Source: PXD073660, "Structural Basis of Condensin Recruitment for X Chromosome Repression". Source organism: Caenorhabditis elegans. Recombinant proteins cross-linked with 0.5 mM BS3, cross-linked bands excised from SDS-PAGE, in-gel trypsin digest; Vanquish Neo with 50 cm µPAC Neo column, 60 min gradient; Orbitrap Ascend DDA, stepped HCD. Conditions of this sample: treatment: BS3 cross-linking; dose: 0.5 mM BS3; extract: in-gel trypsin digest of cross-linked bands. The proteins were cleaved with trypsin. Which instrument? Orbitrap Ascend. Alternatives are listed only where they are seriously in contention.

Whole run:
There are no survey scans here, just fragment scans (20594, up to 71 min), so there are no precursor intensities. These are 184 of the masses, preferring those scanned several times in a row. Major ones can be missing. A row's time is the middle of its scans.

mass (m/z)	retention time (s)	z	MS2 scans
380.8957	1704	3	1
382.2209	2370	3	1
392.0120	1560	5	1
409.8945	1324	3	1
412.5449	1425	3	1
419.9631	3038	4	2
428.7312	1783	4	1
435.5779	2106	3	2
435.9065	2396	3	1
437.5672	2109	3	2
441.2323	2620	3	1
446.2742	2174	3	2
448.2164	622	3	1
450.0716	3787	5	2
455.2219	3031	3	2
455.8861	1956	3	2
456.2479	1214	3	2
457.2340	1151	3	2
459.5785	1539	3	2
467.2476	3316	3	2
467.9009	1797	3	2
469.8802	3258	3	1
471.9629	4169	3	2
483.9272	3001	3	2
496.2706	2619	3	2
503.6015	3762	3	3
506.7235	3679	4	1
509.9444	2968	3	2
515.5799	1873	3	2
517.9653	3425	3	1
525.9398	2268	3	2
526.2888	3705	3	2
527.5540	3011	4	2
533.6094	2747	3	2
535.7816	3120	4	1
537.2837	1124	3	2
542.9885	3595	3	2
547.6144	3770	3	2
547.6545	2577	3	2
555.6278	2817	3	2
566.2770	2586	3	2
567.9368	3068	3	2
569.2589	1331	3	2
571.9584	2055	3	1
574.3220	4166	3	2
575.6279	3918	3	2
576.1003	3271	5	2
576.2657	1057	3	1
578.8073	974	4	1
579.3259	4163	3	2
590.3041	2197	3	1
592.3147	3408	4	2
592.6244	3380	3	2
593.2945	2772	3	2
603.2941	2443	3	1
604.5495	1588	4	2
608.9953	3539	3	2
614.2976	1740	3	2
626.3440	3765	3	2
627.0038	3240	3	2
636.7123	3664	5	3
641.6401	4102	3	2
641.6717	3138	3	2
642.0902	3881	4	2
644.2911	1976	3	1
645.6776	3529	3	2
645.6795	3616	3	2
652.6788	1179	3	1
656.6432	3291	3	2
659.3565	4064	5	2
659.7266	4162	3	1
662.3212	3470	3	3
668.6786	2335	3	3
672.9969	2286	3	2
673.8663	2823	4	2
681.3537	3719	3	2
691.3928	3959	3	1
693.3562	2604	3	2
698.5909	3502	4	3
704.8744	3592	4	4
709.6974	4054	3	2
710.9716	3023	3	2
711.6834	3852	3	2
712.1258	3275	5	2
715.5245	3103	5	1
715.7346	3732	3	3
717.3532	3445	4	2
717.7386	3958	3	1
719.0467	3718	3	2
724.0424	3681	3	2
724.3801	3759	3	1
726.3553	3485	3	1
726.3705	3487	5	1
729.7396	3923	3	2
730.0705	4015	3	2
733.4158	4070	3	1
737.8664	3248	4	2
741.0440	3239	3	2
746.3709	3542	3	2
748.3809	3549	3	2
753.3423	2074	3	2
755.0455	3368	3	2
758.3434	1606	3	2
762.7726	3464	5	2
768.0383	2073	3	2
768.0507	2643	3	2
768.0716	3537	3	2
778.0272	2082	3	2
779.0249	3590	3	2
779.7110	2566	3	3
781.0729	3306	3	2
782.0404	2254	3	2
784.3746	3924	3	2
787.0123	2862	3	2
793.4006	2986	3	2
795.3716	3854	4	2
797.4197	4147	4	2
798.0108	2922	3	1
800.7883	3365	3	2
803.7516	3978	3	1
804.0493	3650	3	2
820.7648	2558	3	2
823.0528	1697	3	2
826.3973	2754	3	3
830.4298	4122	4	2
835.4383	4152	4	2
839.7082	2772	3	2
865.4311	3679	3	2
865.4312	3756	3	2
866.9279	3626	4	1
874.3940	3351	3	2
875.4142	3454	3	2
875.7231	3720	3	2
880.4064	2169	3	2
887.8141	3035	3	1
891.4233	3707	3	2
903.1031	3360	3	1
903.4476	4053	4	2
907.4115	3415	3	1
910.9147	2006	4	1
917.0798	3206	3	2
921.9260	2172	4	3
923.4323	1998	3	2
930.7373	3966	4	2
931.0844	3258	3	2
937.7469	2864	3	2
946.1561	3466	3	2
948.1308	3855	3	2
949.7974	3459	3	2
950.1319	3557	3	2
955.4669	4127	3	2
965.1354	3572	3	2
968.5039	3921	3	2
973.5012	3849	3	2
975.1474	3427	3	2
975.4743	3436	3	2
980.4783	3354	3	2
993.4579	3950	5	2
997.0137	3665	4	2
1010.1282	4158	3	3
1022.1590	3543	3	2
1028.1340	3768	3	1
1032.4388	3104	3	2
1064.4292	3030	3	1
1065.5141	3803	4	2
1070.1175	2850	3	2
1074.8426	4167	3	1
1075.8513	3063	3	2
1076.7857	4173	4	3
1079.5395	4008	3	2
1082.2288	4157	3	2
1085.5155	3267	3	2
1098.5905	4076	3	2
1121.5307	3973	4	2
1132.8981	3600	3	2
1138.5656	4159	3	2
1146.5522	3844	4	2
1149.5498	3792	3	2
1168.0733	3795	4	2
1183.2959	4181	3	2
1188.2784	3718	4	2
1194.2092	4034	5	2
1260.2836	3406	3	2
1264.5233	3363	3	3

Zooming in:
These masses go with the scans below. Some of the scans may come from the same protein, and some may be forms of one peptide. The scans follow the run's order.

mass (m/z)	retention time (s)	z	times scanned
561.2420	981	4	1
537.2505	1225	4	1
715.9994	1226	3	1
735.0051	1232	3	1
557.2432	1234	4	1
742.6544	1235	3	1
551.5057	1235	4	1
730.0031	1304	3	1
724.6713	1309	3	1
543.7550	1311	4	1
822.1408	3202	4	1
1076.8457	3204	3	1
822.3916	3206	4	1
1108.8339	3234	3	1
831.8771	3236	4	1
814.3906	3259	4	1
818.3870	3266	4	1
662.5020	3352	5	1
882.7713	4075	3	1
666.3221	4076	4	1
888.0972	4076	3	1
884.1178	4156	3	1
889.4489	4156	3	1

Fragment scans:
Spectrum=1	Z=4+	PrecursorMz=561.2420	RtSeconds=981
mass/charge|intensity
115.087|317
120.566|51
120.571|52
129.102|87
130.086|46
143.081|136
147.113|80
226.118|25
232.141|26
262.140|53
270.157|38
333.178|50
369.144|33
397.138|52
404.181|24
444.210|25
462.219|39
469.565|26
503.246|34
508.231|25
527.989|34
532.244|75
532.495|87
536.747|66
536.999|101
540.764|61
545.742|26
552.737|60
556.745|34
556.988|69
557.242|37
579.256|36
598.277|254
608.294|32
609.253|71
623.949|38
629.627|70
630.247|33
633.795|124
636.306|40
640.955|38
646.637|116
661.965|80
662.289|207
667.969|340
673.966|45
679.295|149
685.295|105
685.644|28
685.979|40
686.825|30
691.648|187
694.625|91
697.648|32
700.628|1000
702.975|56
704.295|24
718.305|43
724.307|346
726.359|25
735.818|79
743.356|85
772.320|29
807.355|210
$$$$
Peptide call: AADDRNETGRPAT[+79.9663]PTM[+15.9949]EADK
P(correct): 85%
Also possible: none close
Annotated peaks:
mz,ion
147.113,y_1
262.140,y_2
333.178,y_3
462.219,y_4
609.253,y_5
807.355,y_7
404.181,y_7²⁺
685.295,y_12²⁺
735.818,y_13²⁺
623.949,y_16³⁺
662.289,y_17³⁺
700.628,y_18³⁺
724.307,y_19³⁺
143.081,b_2
772.320,b_7
718.305,b_13²⁺
129.102,y_1-H2O
130.086,y_1-NH3
444.210,y_4-H2O
743.356,y_7-CH4SO
636.306,y_12-H3PO4²⁺
686.825,y_13-H3PO4²⁺
115.087,a_2
536.747,prec-H3PO4⁴⁺
556.988,prec-NH3⁴⁺
536.999,prec-H3PO4⁴⁺+i
557.242,prec-NH3⁴⁺+i

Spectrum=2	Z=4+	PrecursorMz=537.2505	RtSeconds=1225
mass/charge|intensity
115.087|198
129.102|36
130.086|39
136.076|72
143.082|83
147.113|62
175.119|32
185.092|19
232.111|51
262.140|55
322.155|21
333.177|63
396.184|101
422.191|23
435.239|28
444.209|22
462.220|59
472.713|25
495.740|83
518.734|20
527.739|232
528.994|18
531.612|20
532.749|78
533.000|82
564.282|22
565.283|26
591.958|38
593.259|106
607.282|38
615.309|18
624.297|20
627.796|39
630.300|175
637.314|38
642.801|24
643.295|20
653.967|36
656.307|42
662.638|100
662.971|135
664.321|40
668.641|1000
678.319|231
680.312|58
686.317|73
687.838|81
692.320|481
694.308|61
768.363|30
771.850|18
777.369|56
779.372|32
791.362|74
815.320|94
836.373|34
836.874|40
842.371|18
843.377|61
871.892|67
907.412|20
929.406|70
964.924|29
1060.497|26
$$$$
Against scan 1, this peptide measures about 95.97 Da lighter. Shared peaks include that scan's b_2, y_1, y_2, y_3 and y_4. Moved by the same mass, divided by the ion's charge: that scan's y_12²⁺ to 637.314, y_13²⁺ to 687.838, y_16³⁺ to 591.958, y_17³⁺ to 630.300, y_18³⁺ to 668.641.
Peptide call: AADDRNETGRPATPTMEADK
P(correct): 99%
Also possible: none close
Annotated peaks:
mz,ion
147.113,y_1
262.140,y_2
333.177,y_3
462.220,y_4
593.259,y_5
694.308,y_6
791.362,y_7
396.184,y_7²⁺
1060.497,y_10
637.314,y_12²⁺
687.838,y_13²⁺
591.958,y_16³⁺
630.300,y_17³⁺
668.641,y_18³⁺
692.320,y_19³⁺
143.082,b_2
627.796,b_12²⁺
678.319,b_13²⁺
777.369,b_15²⁺
907.412,b_17²⁺
129.102,y_1-H2O
130.086,y_1-NH3
444.209,y_4-H2O
768.363,b_15-H2O²⁺
115.087,a_2
532.749,prec-H2O⁴⁺
533.000,prec-NH3⁴⁺

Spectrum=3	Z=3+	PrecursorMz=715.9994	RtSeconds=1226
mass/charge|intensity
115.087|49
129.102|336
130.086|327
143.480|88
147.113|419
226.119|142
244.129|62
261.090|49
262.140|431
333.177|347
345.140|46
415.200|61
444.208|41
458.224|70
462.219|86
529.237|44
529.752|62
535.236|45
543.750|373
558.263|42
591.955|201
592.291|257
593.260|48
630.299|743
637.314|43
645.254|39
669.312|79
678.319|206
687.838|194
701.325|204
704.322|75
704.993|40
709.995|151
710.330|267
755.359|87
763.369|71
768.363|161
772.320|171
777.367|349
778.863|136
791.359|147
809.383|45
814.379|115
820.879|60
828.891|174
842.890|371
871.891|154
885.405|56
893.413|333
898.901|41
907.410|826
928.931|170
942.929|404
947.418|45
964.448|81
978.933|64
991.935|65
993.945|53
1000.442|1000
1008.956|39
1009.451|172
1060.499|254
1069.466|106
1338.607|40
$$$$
The same neutral mass as scan 2, in a different charge state and at about the same time. Shared peaks include scan 2's y_3, y_4, y_5, y_7, y_10, y_12²⁺, y_13²⁺ and y_17³⁺.
Peptide call: AADDRNETGRPATPTMEADK
P(correct): 99%
Also possible: none close
Annotated peaks:
mz,ion
147.113,y_1
262.140,y_2
333.177,y_3
462.219,y_4
593.260,y_5
791.359,y_7
1060.499,y_10
637.314,y_12²⁺
687.838,y_13²⁺
809.383,y_15²⁺
630.299,y_17³⁺
529.237,b_5
772.320,b_7
543.750,b_10²⁺
678.319,b_13²⁺
777.367,b_15²⁺
842.890,b_16²⁺
907.410,b_17²⁺
942.929,b_18²⁺
1000.442,b_19²⁺
129.102,y_1-H2O
130.086,y_1-NH3
244.129,y_2-H2O
444.208,y_4-H2O
993.945,y_18-NH3²⁺
1069.466,b_10-NH3
535.236,b_10-NH3²⁺
1338.607,b_13-NH3
669.312,b_13-H2O²⁺
768.363,b_15-H2O²⁺
898.901,b_17-NH3²⁺
991.935,b_19-NH3²⁺
115.087,a_2
709.995,prec-H2O³⁺
710.330,prec-NH3³⁺
261.090,int. ME
345.140,int. NET
645.254,int. PTMEAD

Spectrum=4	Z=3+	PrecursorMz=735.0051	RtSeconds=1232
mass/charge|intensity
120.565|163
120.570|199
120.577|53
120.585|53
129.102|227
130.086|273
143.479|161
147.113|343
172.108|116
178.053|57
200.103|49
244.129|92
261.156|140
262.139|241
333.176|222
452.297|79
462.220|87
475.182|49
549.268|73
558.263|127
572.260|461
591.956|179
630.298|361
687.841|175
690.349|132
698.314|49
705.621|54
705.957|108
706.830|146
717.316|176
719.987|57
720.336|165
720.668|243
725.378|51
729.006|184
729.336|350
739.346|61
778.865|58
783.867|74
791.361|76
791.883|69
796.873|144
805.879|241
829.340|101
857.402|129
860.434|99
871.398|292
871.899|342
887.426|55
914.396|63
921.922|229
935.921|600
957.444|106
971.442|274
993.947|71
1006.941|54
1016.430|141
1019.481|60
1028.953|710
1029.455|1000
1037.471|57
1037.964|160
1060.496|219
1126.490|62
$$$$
Peptide call: [+57.0215]-AADDRNETGRPATPTMEADK
P(correct): 40%
Also possible: AADD[+57.0215]RNETGRPATPTMEADK, 10%; AAD[+57.0215]DRNETGRPATPTMEADK, 10%
These differ only in where the modification sits.
Annotated peaks (best match):
mz,ion
147.113,y_1
262.139,y_2
333.176,y_3
462.220,y_4
791.361,y_7
1060.496,y_10
687.841,y_13²⁺
887.426,y_16²⁺
630.298,y_17³⁺
200.103,b_2
829.340,b_7
572.260,b_10²⁺
706.830,b_13²⁺
805.879,b_15²⁺
871.398,b_16²⁺
935.921,b_17²⁺
971.442,b_18²⁺
1028.953,b_19²⁺
129.102,y_1-H2O
130.086,y_1-NH3
244.129,y_2-H2O
993.947,y_18-NH3²⁺
1029.455,y_19-NH3²⁺
1126.490,b_10-NH3
698.314,b_13-NH3²⁺
796.873,b_15-H2O²⁺
172.108,a_2
729.006,prec-H2O³⁺
729.336,prec-NH3³⁺
871.899,b_16²⁺+i

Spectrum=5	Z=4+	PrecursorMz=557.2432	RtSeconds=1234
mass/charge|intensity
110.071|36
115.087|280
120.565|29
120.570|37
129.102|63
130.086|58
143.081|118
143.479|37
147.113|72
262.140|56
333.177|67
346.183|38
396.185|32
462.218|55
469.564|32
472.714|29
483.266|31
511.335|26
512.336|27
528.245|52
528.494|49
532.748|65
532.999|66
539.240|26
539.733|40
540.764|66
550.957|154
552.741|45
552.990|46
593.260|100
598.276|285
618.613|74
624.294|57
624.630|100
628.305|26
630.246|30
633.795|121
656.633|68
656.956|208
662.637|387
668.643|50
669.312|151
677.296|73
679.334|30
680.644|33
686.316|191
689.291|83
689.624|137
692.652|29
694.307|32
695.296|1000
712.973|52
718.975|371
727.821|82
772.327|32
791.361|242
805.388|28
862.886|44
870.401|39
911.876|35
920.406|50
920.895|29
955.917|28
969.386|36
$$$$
Compared with scan 1, this peptide measures about 16.00 Da lighter. Shared peaks include scan 1's b_2, b_7, y_1, y_2, y_3 and y_4. Moved by the same mass, divided by the ion's charge: scan 1's y_5 to 593.260, y_7 to 791.361, y_7²⁺ to 396.185, y_12²⁺ to 677.296, y_13²⁺ to 727.821.
Peptide call: AADDRNETGRPAT[+79.9663]PTMEADK
P(correct): 85%
Also possible: none close
Annotated peaks:
mz,ion
147.113,y_1
262.140,y_2
333.177,y_3
462.218,y_4
593.260,y_5
694.307,y_6
791.361,y_7
396.185,y_7²⁺
677.296,y_12²⁺
727.821,y_13²⁺
618.613,y_16³⁺
656.956,y_17³⁺
695.296,y_18³⁺
718.975,y_19³⁺
143.081,b_2
772.327,b_7
129.102,y_1-H2O
130.086,y_1-NH3
628.305,y_12-H3PO4²⁺
669.312,b_13-H3PO4²⁺
115.087,a_2
532.748,prec-H3PO4⁴⁺
552.741,prec-H2O⁴⁺
552.990,prec-NH3⁴⁺
532.999,prec-H3PO4⁴⁺+i

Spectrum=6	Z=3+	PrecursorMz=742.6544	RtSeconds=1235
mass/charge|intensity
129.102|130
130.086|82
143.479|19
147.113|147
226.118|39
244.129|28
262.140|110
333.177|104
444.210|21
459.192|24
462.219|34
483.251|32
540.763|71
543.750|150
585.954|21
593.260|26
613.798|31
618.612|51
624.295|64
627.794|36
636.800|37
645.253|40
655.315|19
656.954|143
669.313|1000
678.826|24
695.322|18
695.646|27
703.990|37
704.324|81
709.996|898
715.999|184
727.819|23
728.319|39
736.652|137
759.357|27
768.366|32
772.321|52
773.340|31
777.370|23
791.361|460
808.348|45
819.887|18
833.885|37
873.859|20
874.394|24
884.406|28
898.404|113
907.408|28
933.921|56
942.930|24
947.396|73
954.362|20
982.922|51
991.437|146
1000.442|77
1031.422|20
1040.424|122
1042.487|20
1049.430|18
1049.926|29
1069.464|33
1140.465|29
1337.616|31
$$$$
Same neutral mass as scan 5, in a different charge state and at about the same time. Shared peaks include that scan's y_1, y_2, y_3, y_4, y_5, y_7, y_13²⁺ and y_17³⁺.
Peptide call: AADDRNETGRPAT[+79.9663]PTMEADK
P(correct): 90%
Also possible: none close
Annotated peaks:
mz,ion
147.113,y_1
262.140,y_2
333.177,y_3
462.219,y_4
593.260,y_5
791.361,y_7
1140.465,y_10
727.819,y_13²⁺
656.954,y_17³⁺
772.321,b_7
543.750,b_10²⁺
627.794,b_12²⁺
947.396,b_17²⁺
1040.424,b_19²⁺
129.102,y_1-H2O
130.086,y_1-NH3
244.129,y_2-H2O
444.210,y_4-H2O
874.394,y_8-H3PO4
954.362,y_8-H2O
1042.487,y_10-H3PO4
678.826,y_13-H3PO4²⁺
1069.464,b_10-NH3
1337.616,b_13-H3PO4
669.313,b_13-H3PO4²⁺
768.366,b_15-H3PO4²⁺
808.348,b_15-H2O²⁺
833.885,b_16-H3PO4²⁺
873.859,b_16-H2O²⁺
898.404,b_17-H3PO4²⁺
933.921,b_18-H3PO4²⁺
991.437,b_19-H3PO4²⁺
1031.422,b_19-H2O²⁺
709.996,prec-H3PO4³⁺
736.652,prec-H2O³⁺
459.192,int. PTME
645.253,int. PTMEAD
728.319,y_13²⁺+i

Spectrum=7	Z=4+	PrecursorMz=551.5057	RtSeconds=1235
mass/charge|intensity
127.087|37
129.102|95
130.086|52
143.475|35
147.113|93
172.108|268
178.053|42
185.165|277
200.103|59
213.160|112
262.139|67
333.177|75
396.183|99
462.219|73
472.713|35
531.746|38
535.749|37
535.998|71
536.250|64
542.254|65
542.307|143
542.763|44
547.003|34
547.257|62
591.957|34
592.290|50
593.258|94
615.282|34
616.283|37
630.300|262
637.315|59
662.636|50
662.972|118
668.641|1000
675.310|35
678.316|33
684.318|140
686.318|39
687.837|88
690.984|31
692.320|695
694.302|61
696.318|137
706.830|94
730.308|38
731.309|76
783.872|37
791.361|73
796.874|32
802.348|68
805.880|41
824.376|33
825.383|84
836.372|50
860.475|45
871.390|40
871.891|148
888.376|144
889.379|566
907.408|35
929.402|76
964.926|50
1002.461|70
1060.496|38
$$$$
Against scan 3, this peptide measures about 57.02 Da heavier. Shared peaks include scan 3's y_3, y_4, y_5, y_7, y_10, y_12²⁺, y_13²⁺ and y_17³⁺. Shifted by that mass, divided by the ion's charge: scan 3's b_13²⁺ to 706.830, b_15²⁺ to 805.880.
Peptide call: [+57.0215]-AADDRNETGRPATPTMEADK
P(correct): 80%
Also possible: none close
Annotated peaks:
mz,ion
147.113,y_1
262.139,y_2
333.177,y_3
462.219,y_4
593.258,y_5
694.302,y_6
791.361,y_7
396.183,y_7²⁺
1060.496,y_10
637.315,y_12²⁺
687.837,y_13²⁺
591.957,y_16³⁺
630.300,y_17³⁺
1002.461,y_18²⁺
668.641,y_18³⁺
692.320,y_19³⁺
200.103,b_2
706.830,b_13²⁺
805.880,b_15²⁺
129.102,y_1-H2O
130.086,y_1-NH3
796.874,b_15-H2O²⁺
172.108,a_2
547.003,prec-H2O⁴⁺
547.257,prec-H2O⁴⁺+i
592.290,y_16³⁺+i

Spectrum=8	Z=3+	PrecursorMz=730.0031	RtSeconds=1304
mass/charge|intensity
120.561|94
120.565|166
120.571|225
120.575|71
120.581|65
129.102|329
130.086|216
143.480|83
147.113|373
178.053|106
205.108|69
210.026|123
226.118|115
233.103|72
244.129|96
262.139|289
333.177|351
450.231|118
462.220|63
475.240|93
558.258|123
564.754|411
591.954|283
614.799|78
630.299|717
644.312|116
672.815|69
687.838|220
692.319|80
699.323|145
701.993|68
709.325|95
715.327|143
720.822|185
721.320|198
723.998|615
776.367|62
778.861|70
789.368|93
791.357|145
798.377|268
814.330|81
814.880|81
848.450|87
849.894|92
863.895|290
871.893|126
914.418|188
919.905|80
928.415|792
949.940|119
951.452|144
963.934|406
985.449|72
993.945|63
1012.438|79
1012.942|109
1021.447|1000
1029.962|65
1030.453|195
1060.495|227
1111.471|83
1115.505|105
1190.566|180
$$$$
Peptide call: unidentified

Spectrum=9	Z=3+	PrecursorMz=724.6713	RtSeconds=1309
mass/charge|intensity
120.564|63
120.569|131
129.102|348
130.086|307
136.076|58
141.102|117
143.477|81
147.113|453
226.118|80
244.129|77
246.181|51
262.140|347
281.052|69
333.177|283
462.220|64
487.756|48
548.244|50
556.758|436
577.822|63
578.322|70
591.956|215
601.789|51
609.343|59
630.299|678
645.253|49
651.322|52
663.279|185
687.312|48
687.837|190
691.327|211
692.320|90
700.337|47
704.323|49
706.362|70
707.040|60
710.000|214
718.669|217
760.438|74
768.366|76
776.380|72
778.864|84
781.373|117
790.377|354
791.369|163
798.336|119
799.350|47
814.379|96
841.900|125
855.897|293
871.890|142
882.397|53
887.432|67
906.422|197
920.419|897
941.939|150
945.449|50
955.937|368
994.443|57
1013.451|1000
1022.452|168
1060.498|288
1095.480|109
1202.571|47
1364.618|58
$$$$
Peptide call: unidentified

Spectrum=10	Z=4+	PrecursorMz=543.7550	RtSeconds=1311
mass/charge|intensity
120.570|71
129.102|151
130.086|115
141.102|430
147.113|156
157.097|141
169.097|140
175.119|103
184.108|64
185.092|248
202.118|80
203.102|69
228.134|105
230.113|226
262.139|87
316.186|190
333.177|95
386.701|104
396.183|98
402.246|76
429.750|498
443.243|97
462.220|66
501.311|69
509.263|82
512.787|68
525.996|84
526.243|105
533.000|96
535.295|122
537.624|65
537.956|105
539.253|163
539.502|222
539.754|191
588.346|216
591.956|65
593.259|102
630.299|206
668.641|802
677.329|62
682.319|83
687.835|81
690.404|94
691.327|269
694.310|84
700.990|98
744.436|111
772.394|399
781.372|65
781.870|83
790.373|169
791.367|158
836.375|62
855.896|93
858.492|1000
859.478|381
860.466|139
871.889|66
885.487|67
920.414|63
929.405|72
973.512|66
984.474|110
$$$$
Relative to scan 3, the neutral mass is about 26.01 Da heavier. Shared peaks include scan 3's y_1, y_2, y_3, y_4, y_5, y_7, y_13²⁺ and y_17³⁺. Shifted by that mass, divided by the ion's charge: scan 3's b_13²⁺ to 691.327, b_15²⁺ to 790.373, b_16²⁺ to 855.896, b_17²⁺ to 920.414.
Peptide call: [+26.0157]-AADDRNETGRPATPTMEADK
P(correct): 75%
Also possible: none close
Annotated peaks:
mz,ion
147.113,y_1
262.139,y_2
333.177,y_3
462.220,y_4
593.259,y_5
694.310,y_6
791.367,y_7
396.183,y_7²⁺
687.835,y_13²⁺
591.956,y_16³⁺
630.299,y_17³⁺
668.641,y_18³⁺
169.097,b_2
691.327,b_13²⁺
790.373,b_15²⁺
855.896,b_16²⁺
920.414,b_17²⁺
129.102,y_1-H2O
130.086,y_1-NH3
682.319,b_13-H2O²⁺
781.372,b_15-H2O²⁺
781.870,b_15-NH3²⁺
141.102,a_2
539.253,prec-H2O⁴⁺
539.502,prec-NH3⁴⁺
539.754,prec-NH3⁴⁺+i

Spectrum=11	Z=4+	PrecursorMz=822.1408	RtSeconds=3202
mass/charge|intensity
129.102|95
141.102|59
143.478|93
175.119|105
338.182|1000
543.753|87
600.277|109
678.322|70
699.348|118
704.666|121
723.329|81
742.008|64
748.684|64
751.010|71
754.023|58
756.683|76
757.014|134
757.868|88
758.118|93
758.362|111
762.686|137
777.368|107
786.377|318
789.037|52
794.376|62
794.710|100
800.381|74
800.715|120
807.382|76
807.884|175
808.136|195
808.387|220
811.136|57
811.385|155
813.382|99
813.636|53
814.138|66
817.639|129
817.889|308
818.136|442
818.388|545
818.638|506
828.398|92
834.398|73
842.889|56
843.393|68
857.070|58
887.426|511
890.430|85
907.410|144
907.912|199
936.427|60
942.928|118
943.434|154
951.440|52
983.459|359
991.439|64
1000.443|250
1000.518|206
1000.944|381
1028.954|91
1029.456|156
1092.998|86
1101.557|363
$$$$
Against scan 3, this peptide measures about 1139.56 Da heavier. Recurring here: scan 3's b_10²⁺, b_13²⁺, b_15²⁺, b_16²⁺, b_17²⁺, b_18²⁺ and b_19²⁺.
Peptide call: AADDRNETGRPATPTMEADK[+57.0215]TLTSVFDYR
P(correct): 65%
Also possible: AADDRNETGRPATPTMEAD[+57.0215]KTLTSVFDYR, 10%
These differ only in where the modification sits.
Annotated peaks (best match):
mz,ion
175.119,y_1
338.182,y_2
600.277,y_4
699.348,y_5
786.377,y_6
887.426,y_7
1000.518,y_8
1101.557,y_9
757.868,y_26⁴⁺
543.753,b_10²⁺
678.322,b_13²⁺
777.368,b_15²⁺
842.889,b_16²⁺
907.410,b_17²⁺
942.928,b_18²⁺
1000.443,b_19²⁺
1092.998,b_20²⁺
762.686,b_21³⁺
800.381,b_22³⁺
983.459,b_27³⁺
991.439,b_19-H2O²⁺
817.639,prec-H2O⁴⁺
817.889,prec-NH3⁴⁺
758.118,y_26⁴⁺+i
800.715,b_22³⁺+i
818.136,prec-NH3⁴⁺+i
818.388,prec-NH3⁴⁺+2i
818.638,prec-NH3⁴⁺+3i
843.393,b_16²⁺+i
907.912,b_17²⁺+i
943.434,b_18²⁺+i
1000.944,b_19²⁺+i

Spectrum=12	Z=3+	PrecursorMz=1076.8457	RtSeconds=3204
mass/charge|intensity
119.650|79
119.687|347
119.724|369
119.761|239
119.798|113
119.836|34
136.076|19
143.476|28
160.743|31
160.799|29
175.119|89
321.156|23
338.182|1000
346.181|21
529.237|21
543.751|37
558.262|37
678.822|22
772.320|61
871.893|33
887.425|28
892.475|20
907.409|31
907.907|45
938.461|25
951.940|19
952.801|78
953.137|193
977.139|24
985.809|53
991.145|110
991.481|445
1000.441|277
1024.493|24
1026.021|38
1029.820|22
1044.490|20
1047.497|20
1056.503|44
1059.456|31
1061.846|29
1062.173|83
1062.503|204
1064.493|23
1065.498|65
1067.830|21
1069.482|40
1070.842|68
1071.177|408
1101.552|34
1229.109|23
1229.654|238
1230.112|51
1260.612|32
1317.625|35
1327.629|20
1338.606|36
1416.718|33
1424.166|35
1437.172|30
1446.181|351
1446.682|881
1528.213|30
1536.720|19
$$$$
Relative to scan 3, the neutral mass is about 1082.54 Da heavier. Shared peaks include scan 3's b_5, b_7, b_10²⁺, b_17²⁺ and b_19²⁺. Moved by the same mass, divided by the ion's charge: scan 3's y_1 to 1229.654 (y_10 here), y_13²⁺ to 1229.109 (y_22²⁺ here), y_17³⁺ to 991.145 (y_26³⁺ here).
Peptide call: AADDRNETGRPATPTMEADKTLTSVFDYR
P(correct): 90%
Also possible: none close
Annotated peaks:
mz,ion
175.119,y_1
338.182,y_2
887.425,y_7
1101.552,y_9
1229.654,y_10
1229.109,y_22²⁺
991.145,y_26³⁺
529.237,b_5
772.320,b_7
543.751,b_10²⁺
907.409,b_17²⁺
1000.441,b_19²⁺
1064.493,b_20²⁺
1446.181,b_27²⁺
321.156,y_2-NH3
1338.606,b_13-NH3
1437.172,b_27-H2O²⁺
1070.842,prec-H2O³⁺
1071.177,prec-NH3³⁺
136.076,Y immonium
907.907,b_17²⁺+i
1446.682,b_27²⁺+i

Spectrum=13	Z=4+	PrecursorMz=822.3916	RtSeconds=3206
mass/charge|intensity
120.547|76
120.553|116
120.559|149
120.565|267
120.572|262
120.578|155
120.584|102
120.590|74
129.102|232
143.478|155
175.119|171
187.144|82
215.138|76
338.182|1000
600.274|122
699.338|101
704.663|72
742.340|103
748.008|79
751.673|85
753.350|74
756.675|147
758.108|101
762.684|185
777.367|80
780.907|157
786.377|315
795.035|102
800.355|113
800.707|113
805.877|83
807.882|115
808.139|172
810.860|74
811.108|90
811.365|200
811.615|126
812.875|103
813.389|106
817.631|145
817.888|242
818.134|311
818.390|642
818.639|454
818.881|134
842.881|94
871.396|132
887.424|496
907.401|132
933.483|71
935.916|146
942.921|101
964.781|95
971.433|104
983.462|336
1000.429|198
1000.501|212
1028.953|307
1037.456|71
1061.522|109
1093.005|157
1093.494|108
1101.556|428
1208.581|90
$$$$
Peptide call: AADDRNETGRPATPTMEADK[+58.0055]TLTSVFDYR
P(correct): 40%
Also possible: none close
Annotated peaks:
mz,ion
175.119,y_1
338.182,y_2
600.274,y_4
699.338,y_5
786.377,y_6
887.424,y_7
1000.501,y_8
1101.556,y_9
758.108,y_26⁴⁺
777.367,b_15²⁺
842.881,b_16²⁺
907.401,b_17²⁺
942.921,b_18²⁺
1000.429,b_19²⁺
1093.494,b_20²⁺
800.707,b_22³⁺
817.888,prec-H2O⁴⁺
818.134,prec-NH3⁴⁺
818.390,prec-NH3⁴⁺+i
818.639,prec-NH3⁴⁺+2i

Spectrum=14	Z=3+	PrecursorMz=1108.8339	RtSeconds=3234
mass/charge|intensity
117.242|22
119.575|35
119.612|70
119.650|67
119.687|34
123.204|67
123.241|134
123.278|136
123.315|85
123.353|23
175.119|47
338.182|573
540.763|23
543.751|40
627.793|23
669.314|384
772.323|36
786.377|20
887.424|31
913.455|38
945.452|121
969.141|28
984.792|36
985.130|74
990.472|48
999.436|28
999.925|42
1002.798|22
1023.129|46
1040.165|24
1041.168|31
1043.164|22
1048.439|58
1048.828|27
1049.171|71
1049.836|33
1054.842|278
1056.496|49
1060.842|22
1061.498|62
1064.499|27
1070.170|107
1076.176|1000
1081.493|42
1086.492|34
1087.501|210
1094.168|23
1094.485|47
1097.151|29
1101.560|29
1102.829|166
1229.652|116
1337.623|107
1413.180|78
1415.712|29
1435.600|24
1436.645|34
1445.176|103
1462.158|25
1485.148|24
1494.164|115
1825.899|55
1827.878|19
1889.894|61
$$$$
Relative to scan 1, the neutral mass is about 1082.54 Da heavier. The peaks in common include that scan's b_7. Shifted by that mass, divided by the ion's charge: that scan's y_1 to 1229.652 (y_10 here), y_3 to 1415.712 (y_12 here), y_7 to 1889.894 (y_16 here), y_7²⁺ to 945.452 (y_16²⁺ here), y_17³⁺ to 1023.129 (y_26³⁺ here).
Peptide call: AADDRNETGRPAT[+79.9663]PTM[+15.9949]EADKTLTSVFDYR
P(correct): 90%
Also possible: none close
Annotated peaks:
mz,ion
175.119,y_1
338.182,y_2
786.377,y_6
887.424,y_7
1101.560,y_9
1229.652,y_10
1415.712,y_12
1889.894,y_16
945.452,y_16²⁺
1023.129,y_26³⁺
772.323,b_7
1086.492,b_10
543.751,b_10²⁺
627.793,b_12²⁺
1435.600,b_13
1436.645,b_26²⁺
1494.164,b_27²⁺
1825.899,y_16-CH4SO
913.455,y_16-CH4SO²⁺
1337.623,b_13-H3PO4
669.314,b_13-H3PO4²⁺
999.436,b_19-H3PO4²⁺
1445.176,b_27-H3PO4²⁺
1485.148,b_27-H2O²⁺
1076.176,prec-H3PO4³⁺
1087.501,prec-CH4SO³⁺
1102.829,prec-H2O³⁺

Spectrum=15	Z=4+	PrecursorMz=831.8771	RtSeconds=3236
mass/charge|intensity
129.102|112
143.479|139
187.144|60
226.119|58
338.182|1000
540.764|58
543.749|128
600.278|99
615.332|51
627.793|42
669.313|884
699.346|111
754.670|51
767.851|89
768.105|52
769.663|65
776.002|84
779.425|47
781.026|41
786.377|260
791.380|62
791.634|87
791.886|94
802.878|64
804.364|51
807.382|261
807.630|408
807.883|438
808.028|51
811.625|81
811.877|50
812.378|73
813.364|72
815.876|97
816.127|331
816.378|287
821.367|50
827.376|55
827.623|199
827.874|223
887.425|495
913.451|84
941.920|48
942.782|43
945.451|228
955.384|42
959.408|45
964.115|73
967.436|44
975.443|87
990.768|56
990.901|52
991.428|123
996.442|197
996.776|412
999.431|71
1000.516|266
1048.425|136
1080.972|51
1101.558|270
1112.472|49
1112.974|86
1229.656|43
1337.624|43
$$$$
Same neutral mass as scan 14, at another charge and at about the same time. Recurring here: scan 14's b_10²⁺, b_12²⁺, y_2, y_6, y_7, y_9, y_10 and y_16²⁺.
Peptide call: AADDRNETGRPAT[+79.9663]PTM[+15.9949]EADKTLTSVFDYR
P(correct): 85%
Also possible: none close
Annotated peaks:
mz,ion
338.182,y_2
600.278,y_4
699.346,y_5
786.377,y_6
887.425,y_7
1000.516,y_8
1101.558,y_9
1229.656,y_10
615.332,y_10²⁺
945.451,y_16²⁺
543.749,b_10²⁺
627.793,b_12²⁺
955.384,b_17²⁺
990.901,b_18²⁺
1048.425,b_19²⁺
1112.472,b_20²⁺
813.364,b_22³⁺
996.442,b_27³⁺
913.451,y_16-CH4SO²⁺
1337.624,b_13-H3PO4
669.313,b_13-H3PO4²⁺
941.920,b_18-H3PO4²⁺
999.431,b_19-H3PO4²⁺
807.382,prec-H3PO4⁴⁺
815.876,prec-CH4SO⁴⁺
827.376,prec-H2O⁴⁺
827.623,prec-NH3⁴⁺
807.630,prec-H3PO4⁴⁺+i
807.883,prec-H3PO4⁴⁺+2i
816.127,prec-CH4SO⁴⁺+i
816.378,prec-CH4SO⁴⁺+2i
827.874,prec-NH3⁴⁺+i
996.776,b_27³⁺+i
1112.974,b_20²⁺+i

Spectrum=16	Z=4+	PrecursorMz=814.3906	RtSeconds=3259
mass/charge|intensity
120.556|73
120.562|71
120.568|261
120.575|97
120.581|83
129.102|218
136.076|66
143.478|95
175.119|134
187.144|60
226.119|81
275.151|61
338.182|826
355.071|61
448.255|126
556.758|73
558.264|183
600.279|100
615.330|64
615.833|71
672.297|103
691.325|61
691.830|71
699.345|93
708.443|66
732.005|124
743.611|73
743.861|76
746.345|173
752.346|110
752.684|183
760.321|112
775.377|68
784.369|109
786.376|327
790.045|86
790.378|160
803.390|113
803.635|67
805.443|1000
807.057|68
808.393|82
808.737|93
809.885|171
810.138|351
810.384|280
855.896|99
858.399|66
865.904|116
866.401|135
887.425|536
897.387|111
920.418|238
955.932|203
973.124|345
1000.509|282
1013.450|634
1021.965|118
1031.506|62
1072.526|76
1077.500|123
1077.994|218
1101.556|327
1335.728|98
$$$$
Peptide call: [+26.0157]-AADDRNETGRPATPTMEADKTLTSVFDYR
P(correct): 25%
Also possible: none close
Annotated peaks:
mz,ion
175.119,y_1
338.182,y_2
600.279,y_4
699.345,y_5
786.376,y_6
887.425,y_7
1000.509,y_8
1101.556,y_9
615.330,y_10²⁺
743.611,y_26⁴⁺
556.758,b_10²⁺
691.325,b_13²⁺
790.378,b_15²⁺
855.896,b_16²⁺
920.418,b_17²⁺
955.932,b_18²⁺
1013.450,b_19²⁺
1077.500,b_20²⁺
752.346,b_21³⁺
790.045,b_22³⁺
973.124,b_27³⁺
809.885,prec-H2O⁴⁺
810.138,prec-NH3⁴⁺
136.076,Y immonium
615.833,y_10²⁺+i
691.830,b_13²⁺+i
743.861,y_26⁴⁺+i
752.684,b_21³⁺+i
810.384,prec-NH3⁴⁺+i
1077.994,b_20²⁺+i

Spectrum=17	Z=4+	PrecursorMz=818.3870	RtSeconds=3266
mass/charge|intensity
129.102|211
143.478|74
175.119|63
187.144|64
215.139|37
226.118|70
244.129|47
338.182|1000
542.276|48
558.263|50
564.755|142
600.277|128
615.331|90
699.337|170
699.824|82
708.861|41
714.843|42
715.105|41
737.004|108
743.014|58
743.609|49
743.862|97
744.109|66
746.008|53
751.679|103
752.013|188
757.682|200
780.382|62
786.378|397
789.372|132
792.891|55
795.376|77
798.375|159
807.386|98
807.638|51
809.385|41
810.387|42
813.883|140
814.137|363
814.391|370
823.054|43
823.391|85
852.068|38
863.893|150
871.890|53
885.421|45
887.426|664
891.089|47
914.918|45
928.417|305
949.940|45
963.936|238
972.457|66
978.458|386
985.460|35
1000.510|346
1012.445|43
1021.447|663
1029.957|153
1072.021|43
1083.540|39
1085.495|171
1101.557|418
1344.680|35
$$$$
Peptide call: unknown

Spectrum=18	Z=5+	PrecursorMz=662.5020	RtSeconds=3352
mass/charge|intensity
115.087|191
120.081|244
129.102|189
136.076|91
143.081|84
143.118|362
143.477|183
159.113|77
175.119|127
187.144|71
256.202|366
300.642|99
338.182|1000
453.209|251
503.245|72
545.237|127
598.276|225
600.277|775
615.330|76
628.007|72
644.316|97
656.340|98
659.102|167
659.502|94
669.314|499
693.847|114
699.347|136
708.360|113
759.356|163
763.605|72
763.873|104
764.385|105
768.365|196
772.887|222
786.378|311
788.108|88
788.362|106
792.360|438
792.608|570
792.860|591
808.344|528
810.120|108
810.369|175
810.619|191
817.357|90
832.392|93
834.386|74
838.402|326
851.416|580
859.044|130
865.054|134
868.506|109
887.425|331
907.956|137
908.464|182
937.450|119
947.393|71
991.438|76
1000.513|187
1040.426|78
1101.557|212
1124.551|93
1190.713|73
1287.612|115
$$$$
Against scan 15, this peptide measures about 16.01 Da lighter. Shared peaks include scan 15's y_2, y_4, y_5, y_6, y_7, y_8, y_9 and y_10²⁺. Shifted by that mass, divided by the ion's charge: scan 15's b_17²⁺ to 947.393, b_19²⁺ to 1040.426, y_16²⁺ to 937.450.
Peptide call: AADDRNETGRPAT[+79.9663]PTMEADKTLTSVFDYR
P(correct): 50%
Also possible: AADDRNET[+79.9663]GRPATPTMEADKTLTSVFDYR, 20%
These differ only in where the modification sits.
Annotated peaks (best match):
mz,ion
175.119,y_1
338.182,y_2
453.209,y_3
600.277,y_4
300.642,y_4²⁺
699.347,y_5
786.378,y_6
887.425,y_7
1000.513,y_8
1101.557,y_9
615.330,y_10²⁺
708.360,y_12²⁺
772.887,y_13²⁺
838.402,y_14²⁺
937.450,y_16²⁺
143.081,b_2
817.357,b_15²⁺
545.237,b_15³⁺
947.393,b_17²⁺
1040.426,b_19²⁺
768.365,y_6-H2O
763.873,y_13-H2O²⁺
669.314,b_13-H3PO4²⁺
808.344,b_15-H2O²⁺
991.438,b_19-H3PO4²⁺
115.087,a_2
659.102,prec-NH3⁵⁺
120.081,F immonium
136.076,Y immonium

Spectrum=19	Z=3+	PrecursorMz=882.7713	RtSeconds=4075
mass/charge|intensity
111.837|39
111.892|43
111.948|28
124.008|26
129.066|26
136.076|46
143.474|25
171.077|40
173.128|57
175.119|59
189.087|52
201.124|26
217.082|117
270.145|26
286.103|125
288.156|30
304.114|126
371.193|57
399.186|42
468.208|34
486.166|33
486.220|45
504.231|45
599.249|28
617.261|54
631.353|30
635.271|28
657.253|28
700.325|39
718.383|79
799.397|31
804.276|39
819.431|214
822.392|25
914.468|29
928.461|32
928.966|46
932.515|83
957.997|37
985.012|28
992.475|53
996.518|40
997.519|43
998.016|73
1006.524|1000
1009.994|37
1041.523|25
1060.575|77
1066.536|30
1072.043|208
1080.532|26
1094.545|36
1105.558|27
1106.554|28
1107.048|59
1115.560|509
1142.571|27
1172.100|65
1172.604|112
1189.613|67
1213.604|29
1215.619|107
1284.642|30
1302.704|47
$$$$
Peptide call: no peptide assigned

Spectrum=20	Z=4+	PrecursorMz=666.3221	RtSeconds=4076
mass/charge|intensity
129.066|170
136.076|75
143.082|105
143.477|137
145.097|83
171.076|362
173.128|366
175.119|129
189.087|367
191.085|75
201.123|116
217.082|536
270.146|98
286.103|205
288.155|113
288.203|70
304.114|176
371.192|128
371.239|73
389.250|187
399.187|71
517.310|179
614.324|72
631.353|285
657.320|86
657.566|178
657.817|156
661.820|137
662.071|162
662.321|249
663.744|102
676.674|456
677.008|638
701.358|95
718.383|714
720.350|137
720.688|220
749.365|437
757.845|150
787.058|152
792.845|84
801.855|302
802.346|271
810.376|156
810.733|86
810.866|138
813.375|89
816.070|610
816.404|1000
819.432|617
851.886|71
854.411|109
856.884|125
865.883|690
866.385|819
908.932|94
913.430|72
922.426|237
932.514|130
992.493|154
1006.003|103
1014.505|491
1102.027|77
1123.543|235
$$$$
Peptide call: TDSLSMPSIQYVLEQLTSNQTLR and a calcium ion in place of two protons (+37.947 Da), position not fixed by the fragments
P(correct): 90%
Also possible: none close
Annotated peaks:
mz,ion
175.119,y_1
288.203,y_2
389.250,y_3
517.310,y_4
631.353,y_5
718.383,y_6
819.432,y_7
932.514,y_8
1014.505,y_17²⁺
1123.543,y_19²⁺
217.082,b_2
304.114,b_3
371.239,y_3-H2O
614.324,y_5-NH3
701.358,y_6-NH3
1006.003,y_17-NH3²⁺
286.103,b_3-H2O
399.187,b_4-H2O
189.087,a_2
661.820,prec-H2O⁴⁺
662.071,prec-NH3⁴⁺
270.146,int. SLS-H2O
288.155,int. SLS
136.076,Y immonium
662.321,prec-NH3⁴⁺+i

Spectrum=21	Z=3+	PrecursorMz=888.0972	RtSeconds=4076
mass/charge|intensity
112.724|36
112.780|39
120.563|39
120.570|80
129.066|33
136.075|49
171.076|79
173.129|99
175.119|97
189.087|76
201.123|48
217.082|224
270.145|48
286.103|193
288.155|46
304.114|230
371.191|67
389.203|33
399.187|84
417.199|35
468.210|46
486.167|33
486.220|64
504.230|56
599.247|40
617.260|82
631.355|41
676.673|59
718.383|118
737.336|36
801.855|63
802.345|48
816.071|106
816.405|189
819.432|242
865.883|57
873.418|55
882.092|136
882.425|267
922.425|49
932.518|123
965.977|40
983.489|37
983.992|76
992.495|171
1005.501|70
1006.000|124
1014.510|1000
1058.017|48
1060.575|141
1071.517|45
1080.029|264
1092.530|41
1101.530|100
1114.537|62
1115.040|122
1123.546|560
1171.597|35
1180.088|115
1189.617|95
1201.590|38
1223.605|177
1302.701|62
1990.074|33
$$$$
Peptide call: not identified

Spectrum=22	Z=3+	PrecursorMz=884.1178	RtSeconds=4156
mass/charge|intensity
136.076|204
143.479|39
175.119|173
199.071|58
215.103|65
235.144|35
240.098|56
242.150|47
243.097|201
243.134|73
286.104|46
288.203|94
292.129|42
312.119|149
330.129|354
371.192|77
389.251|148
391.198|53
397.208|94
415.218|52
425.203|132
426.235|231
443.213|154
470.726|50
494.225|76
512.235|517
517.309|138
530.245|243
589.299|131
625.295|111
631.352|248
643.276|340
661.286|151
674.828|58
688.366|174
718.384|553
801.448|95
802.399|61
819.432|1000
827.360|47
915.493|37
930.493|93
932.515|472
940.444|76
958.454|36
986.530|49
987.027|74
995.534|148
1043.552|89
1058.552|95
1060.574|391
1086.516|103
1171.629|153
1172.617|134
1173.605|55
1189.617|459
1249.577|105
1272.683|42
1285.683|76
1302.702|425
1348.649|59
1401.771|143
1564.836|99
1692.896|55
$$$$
Against scan 20, the neutral mass is about 11.93 Da lighter. Shared peaks include scan 20's y_1, y_2, y_3, y_4, y_5, y_6, y_7 and y_8.
Peptide call: [+26.0157]-TDSLSMPSIQYVLEQLTSNQTLR
P(correct): 70%
Also possible: none close
Annotated peaks:
mz,ion
175.119,y_1
288.203,y_2
389.251,y_3
517.309,y_4
631.352,y_5
718.384,y_6
819.432,y_7
932.515,y_8
1060.574,y_9
1189.617,y_10
1302.702,y_11
1401.771,y_12
1564.836,y_13
1692.896,y_14
995.534,y_17²⁺
243.097,b_2
330.129,b_3
443.213,b_4
530.245,b_5
661.286,b_6
958.454,b_9
1086.516,b_10
1249.577,b_11
1348.649,b_12
802.399,y_7-NH3
915.493,y_8-NH3
1043.552,y_9-NH3
1285.683,y_11-NH3
986.530,y_17-H2O²⁺
987.027,y_17-NH3²⁺
312.119,b_3-H2O
425.203,b_4-H2O
512.235,b_5-H2O
643.276,b_6-H2O
827.360,b_8-H2O
940.444,b_9-H2O
215.103,a_2
415.218,a_4
242.150,int. IQ
243.134,int. LE
292.129,int. QY
371.192,int. LEQ
391.198,int. QYV
426.235,int. PSIQ
589.299,int. PSIQY
688.366,int. PSIQYV
136.076,Y immonium

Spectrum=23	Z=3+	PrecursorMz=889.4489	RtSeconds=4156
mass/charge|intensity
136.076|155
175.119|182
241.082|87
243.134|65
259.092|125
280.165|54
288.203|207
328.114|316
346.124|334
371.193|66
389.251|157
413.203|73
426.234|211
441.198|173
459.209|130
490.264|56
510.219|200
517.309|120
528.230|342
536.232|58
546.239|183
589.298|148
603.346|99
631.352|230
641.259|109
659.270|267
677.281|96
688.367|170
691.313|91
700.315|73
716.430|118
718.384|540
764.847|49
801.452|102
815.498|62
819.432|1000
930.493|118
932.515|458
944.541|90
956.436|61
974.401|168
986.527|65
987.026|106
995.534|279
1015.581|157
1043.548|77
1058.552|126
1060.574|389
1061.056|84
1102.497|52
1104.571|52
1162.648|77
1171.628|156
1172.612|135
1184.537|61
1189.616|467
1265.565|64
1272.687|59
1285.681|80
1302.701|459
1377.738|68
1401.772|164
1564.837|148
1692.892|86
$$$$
Against scan 20, this peptide measures about 4.07 Da heavier. The peaks in common include that scan's y_1, y_2, y_3, y_4, y_5, y_6, y_7 and y_8.
Peptide call: [+42.0106]-TDSLSMPSIQYVLEQLTSNQTLR
P(correct): 75%
Also possible: none close
Annotated peaks:
mz,ion
175.119,y_1
288.203,y_2
389.251,y_3
517.309,y_4
631.352,y_5
718.384,y_6
819.432,y_7
932.515,y_8
1060.574,y_9
1189.616,y_10
1302.701,y_11
1401.772,y_12
1564.837,y_13
1692.892,y_14
995.534,y_17²⁺
1061.056,y_18²⁺
1104.571,y_19²⁺
259.092,b_2
346.124,b_3
459.209,b_4
546.239,b_5
677.281,b_6
1265.565,b_11
1043.548,y_9-NH3
1285.681,y_11-NH3
986.527,y_17-H2O²⁺
987.026,y_17-NH3²⁺
241.082,b_2-H2O
328.114,b_3-H2O
441.198,b_4-H2O
528.230,b_5-H2O
659.270,b_6-H2O
956.436,b_9-H2O
243.134,int. LE
371.193,int. LEQ
426.234,int. PSIQ
589.298,int. PSIQY
688.367,int. PSIQYV
136.076,Y immonium

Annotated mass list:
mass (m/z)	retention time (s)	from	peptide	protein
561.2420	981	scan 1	AADDRNETGRPAT[+79.9663]PTM[+15.9949]EADK	dpy-26
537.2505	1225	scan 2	AADDRNETGRPATPTMEADK	dpy-26
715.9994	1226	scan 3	AADDRNETGRPATPTMEADK	dpy-26
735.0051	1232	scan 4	[+57.0215]-AADDRNETGRPATPTMEADK (only a guess)	dpy-26, if the peptide is right
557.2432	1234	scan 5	AADDRNETGRPAT[+79.9663]PTMEADK	dpy-26
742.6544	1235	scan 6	AADDRNETGRPAT[+79.9663]PTMEADK	dpy-26
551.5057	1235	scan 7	[+57.0215]-AADDRNETGRPATPTMEADK (uncertain)	dpy-26, if the peptide is right
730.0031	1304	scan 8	unlabelled	-
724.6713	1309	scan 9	unlabelled	-
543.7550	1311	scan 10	[+26.0157]-AADDRNETGRPATPTMEADK (uncertain)	dpy-26, if the peptide is right
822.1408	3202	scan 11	AADDRNETGRPATPTMEADK[+57.0215]TLTSVFDYR (uncertain)	dpy-26, if the peptide is right
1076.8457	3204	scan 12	AADDRNETGRPATPTMEADKTLTSVFDYR	dpy-26
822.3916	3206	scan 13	AADDRNETGRPATPTMEADK[+58.0055]TLTSVFDYR (only a guess)	dpy-26, if the peptide is right
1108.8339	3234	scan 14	AADDRNETGRPAT[+79.9663]PTM[+15.9949]EADKTLTSVFDYR	dpy-26
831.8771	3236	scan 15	AADDRNETGRPAT[+79.9663]PTM[+15.9949]EADKTLTSVFDYR	dpy-26
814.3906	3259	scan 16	[+26.0157]-AADDRNETGRPATPTMEADKTLTSVFDYR (only a guess)	dpy-26, if the peptide is right
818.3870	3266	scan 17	unlabelled	-
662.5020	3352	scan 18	AADDRNETGRPAT[+79.9663]PTMEADKTLTSVFDYR (uncertain)	dpy-26, if the peptide is right
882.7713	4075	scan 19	unlabelled	-
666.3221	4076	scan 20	TDSLSMPSIQYVLEQLTSNQTLR, carrying a calcium ion in place of two protons (+37.947 Da) at an undetermined site	dpy-26
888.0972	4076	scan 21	unlabelled	-
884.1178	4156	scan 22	[+26.0157]-TDSLSMPSIQYVLEQLTSNQTLR (uncertain)	dpy-26, if the peptide is right
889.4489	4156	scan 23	[+42.0106]-TDSLSMPSIQYVLEQLTSNQTLR (uncertain)	dpy-26, if the peptide is right

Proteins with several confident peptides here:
- Scans 1, 2, 3, 5, 6, 12, 14, 15 and 20: 3 peptides of Condensin complex subunit dpy-26 (dpy-26, G5EGE9). These scans cover residues 1018-1040 and 1048-1076 of its 1263 residues. Scans 4, 7, 10, 11, 13, 16, 18, 22 and 23 may belong here too.